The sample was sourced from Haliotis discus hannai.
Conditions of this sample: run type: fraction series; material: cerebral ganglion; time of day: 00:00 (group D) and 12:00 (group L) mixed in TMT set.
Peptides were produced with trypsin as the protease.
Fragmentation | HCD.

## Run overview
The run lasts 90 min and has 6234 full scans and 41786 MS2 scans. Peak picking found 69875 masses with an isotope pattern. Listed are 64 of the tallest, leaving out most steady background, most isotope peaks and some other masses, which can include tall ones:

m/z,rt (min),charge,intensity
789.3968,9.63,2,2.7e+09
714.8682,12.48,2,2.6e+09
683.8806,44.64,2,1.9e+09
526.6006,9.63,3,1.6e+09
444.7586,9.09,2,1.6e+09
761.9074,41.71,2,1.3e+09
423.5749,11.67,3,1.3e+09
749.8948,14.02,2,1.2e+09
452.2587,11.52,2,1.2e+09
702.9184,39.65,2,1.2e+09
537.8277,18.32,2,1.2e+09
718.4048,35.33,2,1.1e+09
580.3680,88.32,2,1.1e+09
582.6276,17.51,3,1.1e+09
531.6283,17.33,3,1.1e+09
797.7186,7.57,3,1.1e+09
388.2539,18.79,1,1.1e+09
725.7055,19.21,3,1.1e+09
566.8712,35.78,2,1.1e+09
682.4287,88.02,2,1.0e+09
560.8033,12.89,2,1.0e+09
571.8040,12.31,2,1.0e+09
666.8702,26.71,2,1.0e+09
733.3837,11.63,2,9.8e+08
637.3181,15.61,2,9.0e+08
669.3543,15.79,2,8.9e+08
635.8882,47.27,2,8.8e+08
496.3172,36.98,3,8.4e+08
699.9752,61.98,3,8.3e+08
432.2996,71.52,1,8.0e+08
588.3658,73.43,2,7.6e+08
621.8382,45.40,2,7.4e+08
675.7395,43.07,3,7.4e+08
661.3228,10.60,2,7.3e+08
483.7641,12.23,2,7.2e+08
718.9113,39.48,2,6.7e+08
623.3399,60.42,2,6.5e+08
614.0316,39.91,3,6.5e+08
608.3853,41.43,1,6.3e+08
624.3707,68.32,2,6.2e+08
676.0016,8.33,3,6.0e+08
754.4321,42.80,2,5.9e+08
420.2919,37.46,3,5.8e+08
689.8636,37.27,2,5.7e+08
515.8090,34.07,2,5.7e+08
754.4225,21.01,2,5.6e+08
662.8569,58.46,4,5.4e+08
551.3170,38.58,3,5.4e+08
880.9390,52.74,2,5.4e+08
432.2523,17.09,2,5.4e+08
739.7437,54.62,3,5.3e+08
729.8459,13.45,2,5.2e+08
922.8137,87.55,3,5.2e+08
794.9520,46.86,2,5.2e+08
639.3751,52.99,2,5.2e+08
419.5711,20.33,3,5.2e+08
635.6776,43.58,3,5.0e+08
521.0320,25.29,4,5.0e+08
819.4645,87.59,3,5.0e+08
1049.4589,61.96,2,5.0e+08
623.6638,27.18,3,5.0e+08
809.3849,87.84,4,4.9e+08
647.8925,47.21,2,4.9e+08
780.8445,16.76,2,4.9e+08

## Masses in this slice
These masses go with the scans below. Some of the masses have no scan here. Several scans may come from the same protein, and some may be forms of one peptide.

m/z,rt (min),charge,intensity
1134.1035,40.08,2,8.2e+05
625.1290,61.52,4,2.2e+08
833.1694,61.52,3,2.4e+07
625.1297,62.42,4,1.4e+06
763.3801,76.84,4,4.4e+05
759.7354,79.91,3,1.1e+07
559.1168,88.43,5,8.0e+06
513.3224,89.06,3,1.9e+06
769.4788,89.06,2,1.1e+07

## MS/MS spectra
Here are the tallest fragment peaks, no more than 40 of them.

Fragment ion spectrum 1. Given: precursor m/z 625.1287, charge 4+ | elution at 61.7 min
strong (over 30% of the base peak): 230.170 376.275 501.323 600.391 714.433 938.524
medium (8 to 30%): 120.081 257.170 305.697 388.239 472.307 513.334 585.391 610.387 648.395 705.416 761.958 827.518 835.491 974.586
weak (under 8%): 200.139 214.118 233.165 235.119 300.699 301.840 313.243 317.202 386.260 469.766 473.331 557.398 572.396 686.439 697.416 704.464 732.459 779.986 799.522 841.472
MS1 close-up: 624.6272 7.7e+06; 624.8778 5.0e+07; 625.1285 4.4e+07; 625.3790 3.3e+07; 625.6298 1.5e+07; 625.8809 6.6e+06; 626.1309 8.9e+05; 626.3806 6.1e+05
Assignments: y1 (376.275), y2 (513.334), y2 2+ (257.170), y3 (610.387), y3 2+ (305.697), y4 (697.416), y6 (841.472), y7 (938.524), y7 2+ (469.766), y8 2+ (648.395), y9 2+ (705.416), y10 2+ (761.958), y11 2+ (835.491), b1 (317.202), b2 (388.239), b3 (501.323), b4 (600.391), b5 (714.433), b6 (827.518), b7 (974.586), b10 2+ (779.986), a3 (473.331), a4 (572.396), a5 (686.439), a6 (799.522), int VN (214.118), int PH (235.119), int NK[TMT6plex] (472.307), int INK[TMT6plex] (585.391), int FINK[TMT6plex] (732.459), imm(F) (120.081), cleaved tag (230.170)
Candidates, best first: {"[TMT6plex]-SALVNIFINK[TMT6plex]PGSSPHK[TMT6plex] picked at isotope +1": "99%"}
From: Hemocyanin type 1 (A0A7R6RYX0, Haliotis discus)

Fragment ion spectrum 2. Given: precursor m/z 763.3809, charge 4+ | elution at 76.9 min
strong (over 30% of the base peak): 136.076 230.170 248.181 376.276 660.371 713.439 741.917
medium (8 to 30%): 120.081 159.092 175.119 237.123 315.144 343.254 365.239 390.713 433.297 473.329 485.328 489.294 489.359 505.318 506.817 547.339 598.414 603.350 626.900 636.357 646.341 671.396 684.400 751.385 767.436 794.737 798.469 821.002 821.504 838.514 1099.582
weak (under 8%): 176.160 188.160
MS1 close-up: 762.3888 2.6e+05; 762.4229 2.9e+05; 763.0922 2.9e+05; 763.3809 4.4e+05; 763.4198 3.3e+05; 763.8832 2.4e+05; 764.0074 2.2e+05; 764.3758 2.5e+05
Assignments: y1 (376.276), y3 (547.339), y4 (684.400), b3 (485.328), b4 (598.414), b5 (713.439), b9 (1099.582), y5-CH4SO (767.436), imm(F) (120.081), imm(Y) (136.076), cleaved tag (230.170)
Candidates, best first: {"[TMT6plex]-ALALDVDGDYEVTFDIHDM[Oxidation]HGNK[TMT6plex] picked at isotope +1": "90%"}
From: Hemocyanin type 1 (A0A7R6RYX0, Haliotis discus)

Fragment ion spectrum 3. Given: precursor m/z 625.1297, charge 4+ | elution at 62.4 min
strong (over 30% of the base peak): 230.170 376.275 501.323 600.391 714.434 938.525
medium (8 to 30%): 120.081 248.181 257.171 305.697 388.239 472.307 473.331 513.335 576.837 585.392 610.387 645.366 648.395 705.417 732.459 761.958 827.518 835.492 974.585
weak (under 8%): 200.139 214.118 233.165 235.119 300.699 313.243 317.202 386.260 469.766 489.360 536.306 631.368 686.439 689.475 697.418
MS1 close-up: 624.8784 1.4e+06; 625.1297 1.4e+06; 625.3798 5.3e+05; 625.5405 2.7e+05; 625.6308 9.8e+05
Assignments: y1 (376.275), y2 (513.335), y2 2+ (257.171), y3 (610.387), y3 2+ (305.697), y4 (697.418), y7 (938.525), y7 2+ (469.766), y8 2+ (648.395), y9 2+ (705.417), y10 2+ (761.958), y11 2+ (835.492), b1 (317.202), b2 (388.239), b3 (501.323), b4 (600.391), b5 (714.434), b6 (827.518), b7 (974.585), a3 (473.331), a5 (686.439), int VN (214.118), int PH (235.119), int NK[TMT6plex] (472.307), int INK[TMT6plex] (585.392), int FINK[TMT6plex] (732.459), imm(F) (120.081), cleaved tag (230.170)
Candidates, best first: {"[TMT6plex]-SALVNIFINK[TMT6plex]PGSSPHK[TMT6plex] picked at isotope +1": "99%"}
From: Hemocyanin type 1 (A0A7R6RYX0, Haliotis discus)

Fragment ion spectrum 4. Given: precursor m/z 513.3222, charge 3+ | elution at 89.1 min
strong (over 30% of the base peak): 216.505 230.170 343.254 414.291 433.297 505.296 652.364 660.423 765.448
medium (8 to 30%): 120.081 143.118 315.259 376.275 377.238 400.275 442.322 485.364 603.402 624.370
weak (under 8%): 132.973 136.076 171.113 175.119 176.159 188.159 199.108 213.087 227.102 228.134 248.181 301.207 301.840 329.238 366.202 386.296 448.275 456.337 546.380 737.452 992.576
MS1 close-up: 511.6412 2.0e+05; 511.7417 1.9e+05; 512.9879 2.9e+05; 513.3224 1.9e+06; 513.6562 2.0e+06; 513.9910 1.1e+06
Assignments: y1 (376.275), y2 (433.297), y3 (546.380), y4 (603.402), y5 (660.423), b1 (377.238), b2 (448.275), b3 (505.296), b4 (652.364), b5 (765.448), b8 (992.576), a4 (624.370), a5 (737.452), int LG-CO (143.118), int LG (171.113), int LGG (228.134), imm(F) (120.081), cleaved tag (230.170)
Candidates, best first: {"[TMT6plex]-FAGFLLGGIGK[TMT6plex]": "99%"}
From: Hemocyanin type 1 (A0A7R6RYX0, Haliotis discus)

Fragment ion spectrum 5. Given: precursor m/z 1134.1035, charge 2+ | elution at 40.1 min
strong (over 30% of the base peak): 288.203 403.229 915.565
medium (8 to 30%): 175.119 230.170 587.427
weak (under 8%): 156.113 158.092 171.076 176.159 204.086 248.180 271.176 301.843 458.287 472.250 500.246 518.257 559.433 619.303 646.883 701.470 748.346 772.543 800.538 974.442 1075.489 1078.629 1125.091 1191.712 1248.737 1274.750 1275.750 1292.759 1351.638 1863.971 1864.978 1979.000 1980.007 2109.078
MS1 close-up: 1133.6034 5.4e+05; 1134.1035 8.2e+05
Assignments: y1 (175.119), y2 (288.203), y3 (403.229), y4 (518.257), y5 (619.303), y6 (748.346), y8 (974.442), y9 (1075.489), y11 (1351.638), b1 (587.427), b2 (701.470), b3 (800.538), b4 (915.565), b5 (1078.629), b6 (1191.712), b7 (1292.759), b7 2+ (646.883), b12 (1863.971), b13 (1979.000), y1-NH3 (158.092), y2-NH3 (271.176), y4-H2O (500.246), b7-H2O (1274.750), a1 (559.433), a3 (772.543), precursor-NH3 2+ (1125.091), cleaved tag (230.170), b7-H2O 13C (1275.750), b12 13C (1864.978), b13 13C (1980.007)
Candidates, best first: {"[TMT6plex]-K[TMT6plex]NVDYLTPEETN[Deamidated]DLR picked at isotope +1": "90%"}
From: Hemocyanin type 1 (A0A7R6RYX0, Haliotis discus)

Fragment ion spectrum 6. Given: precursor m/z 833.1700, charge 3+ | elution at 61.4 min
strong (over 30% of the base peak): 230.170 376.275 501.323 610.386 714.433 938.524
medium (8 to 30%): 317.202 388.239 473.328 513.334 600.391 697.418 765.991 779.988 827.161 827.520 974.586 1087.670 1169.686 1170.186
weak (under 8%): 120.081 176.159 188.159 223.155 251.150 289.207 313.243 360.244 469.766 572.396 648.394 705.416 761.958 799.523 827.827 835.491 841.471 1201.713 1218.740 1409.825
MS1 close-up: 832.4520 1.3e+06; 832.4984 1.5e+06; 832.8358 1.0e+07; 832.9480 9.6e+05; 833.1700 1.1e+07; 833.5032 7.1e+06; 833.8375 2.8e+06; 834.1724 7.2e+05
Assignments: y1 (376.275), y2 (513.334), y3 (610.386), y4 (697.418), y6 (841.471), y7 (938.524), y7 2+ (469.766), y8 2+ (648.394), y9 (1409.825), y9 2+ (705.416), y10 2+ (761.958), y11 2+ (835.491), b1 (317.202), b2 (388.239), b3 (501.323), b4 (600.391), b5 (714.433), b6 (827.520), b7 (974.586), b8 (1087.670), b9 (1201.713), b10 2+ (779.988), a1 (289.207), a2 (360.244), a3 (473.328), a4 (572.396), a6 (799.523), precursor-NH3 3+ (827.161), imm(F) (120.081), cleaved tag (230.170)
Candidates, best first: {"[TMT6plex]-SALVNIFINK[TMT6plex]PGSSPHK[TMT6plex] picked at isotope +1": "99%"}
From: Hemocyanin type 1 (A0A7R6RYX0, Haliotis discus)

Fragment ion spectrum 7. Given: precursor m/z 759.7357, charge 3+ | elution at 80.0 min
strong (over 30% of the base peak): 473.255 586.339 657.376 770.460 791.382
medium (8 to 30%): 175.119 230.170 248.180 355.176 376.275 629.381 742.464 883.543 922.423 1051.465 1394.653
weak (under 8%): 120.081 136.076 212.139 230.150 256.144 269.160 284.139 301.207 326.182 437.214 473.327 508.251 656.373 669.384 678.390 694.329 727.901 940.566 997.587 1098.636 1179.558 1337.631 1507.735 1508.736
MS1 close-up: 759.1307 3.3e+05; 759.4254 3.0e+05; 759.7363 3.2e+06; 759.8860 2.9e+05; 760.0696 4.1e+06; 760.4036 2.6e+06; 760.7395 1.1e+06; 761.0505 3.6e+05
Assignments: y1 (175.119), y3 (437.214), y4 (508.251), y5 (694.329), y6 (791.382), y7 (922.423), y8 (1051.465), b12 2+ (678.390), b12-H2O 2+ (669.384), int PWA (355.176), imm(F) (120.081), cleaved tag (230.170)
Candidates, best first: {"AGDIAILGGTK[TMT6plex]EMPWAFDR": "90%"}
From: Hemocyanin type 1 (A0A7R6RYX0, Haliotis discus)

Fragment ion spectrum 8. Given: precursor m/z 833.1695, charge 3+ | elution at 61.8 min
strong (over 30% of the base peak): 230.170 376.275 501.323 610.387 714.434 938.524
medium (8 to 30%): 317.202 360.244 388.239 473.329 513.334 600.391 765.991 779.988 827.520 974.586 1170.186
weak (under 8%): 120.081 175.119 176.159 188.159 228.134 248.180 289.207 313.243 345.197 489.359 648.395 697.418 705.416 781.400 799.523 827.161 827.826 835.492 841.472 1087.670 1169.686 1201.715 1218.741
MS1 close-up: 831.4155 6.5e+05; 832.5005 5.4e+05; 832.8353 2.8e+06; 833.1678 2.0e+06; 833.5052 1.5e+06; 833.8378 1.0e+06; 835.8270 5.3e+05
Assignments: y1 (376.275), y2 (513.334), y3 (610.387), y4 (697.418), y6 (841.472), y7 (938.524), y8 2+ (648.395), y9 2+ (705.416), y11 2+ (835.492), b1 (317.202), b2 (388.239), b3 (501.323), b4 (600.391), b5 (714.434), b6 (827.520), b7 (974.586), b8 (1087.670), b9 (1201.715), b10 2+ (779.988), a1 (289.207), a2 (360.244), a3 (473.329), a6 (799.523), precursor-NH3 3+ (827.161), int NI (228.134), imm(F) (120.081), cleaved tag (230.170)
Candidates, best first: {"[TMT6plex]-SALVNIFINK[TMT6plex]PGSSPHK[TMT6plex] picked at isotope +1": "99%"}
From: Hemocyanin type 1 (A0A7R6RYX0, Haliotis discus)

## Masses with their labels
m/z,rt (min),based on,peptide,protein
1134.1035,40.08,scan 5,[TMT6plex]-K[TMT6plex]NVDYLTPEETN[Deamidated]DLR picked at isotope +1,Hemocyanin type 1 (A0A7R6RYX0)
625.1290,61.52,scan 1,[TMT6plex]-SALVNIFINK[TMT6plex]PGSSPHK[TMT6plex] picked at isotope +1,Hemocyanin type 1 (A0A7R6RYX0)
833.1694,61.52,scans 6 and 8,[TMT6plex]-SALVNIFINK[TMT6plex]PGSSPHK[TMT6plex] picked at isotope +1,Hemocyanin type 1 (A0A7R6RYX0)
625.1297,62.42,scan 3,[TMT6plex]-SALVNIFINK[TMT6plex]PGSSPHK[TMT6plex] picked at isotope +1,Hemocyanin type 1 (A0A7R6RYX0)
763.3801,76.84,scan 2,[TMT6plex]-ALALDVDGDYEVTFDIHDM[Oxidation]HGNK[TMT6plex] picked at isotope +1,Hemocyanin type 1 (A0A7R6RYX0)
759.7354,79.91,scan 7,AGDIAILGGTK[TMT6plex]EMPWAFDR,Hemocyanin type 1 (A0A7R6RYX0)
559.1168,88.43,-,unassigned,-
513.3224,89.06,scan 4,[TMT6plex]-FAGFLLGGIGK[TMT6plex],Hemocyanin type 1 (A0A7R6RYX0)
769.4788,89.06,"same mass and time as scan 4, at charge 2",[TMT6plex]-FAGFLLGGIGK[TMT6plex],Hemocyanin type 1 (A0A7R6RYX0)

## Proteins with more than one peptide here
- Scans 1, 2, 3, 4, 5, 6, 7 and 8: 5 peptides of Hemocyanin type 1 (A0A7R6RYX0, Haliotis discus). These scans cover residues 746-792, 804-826 and 857-871 of its 3420 residues.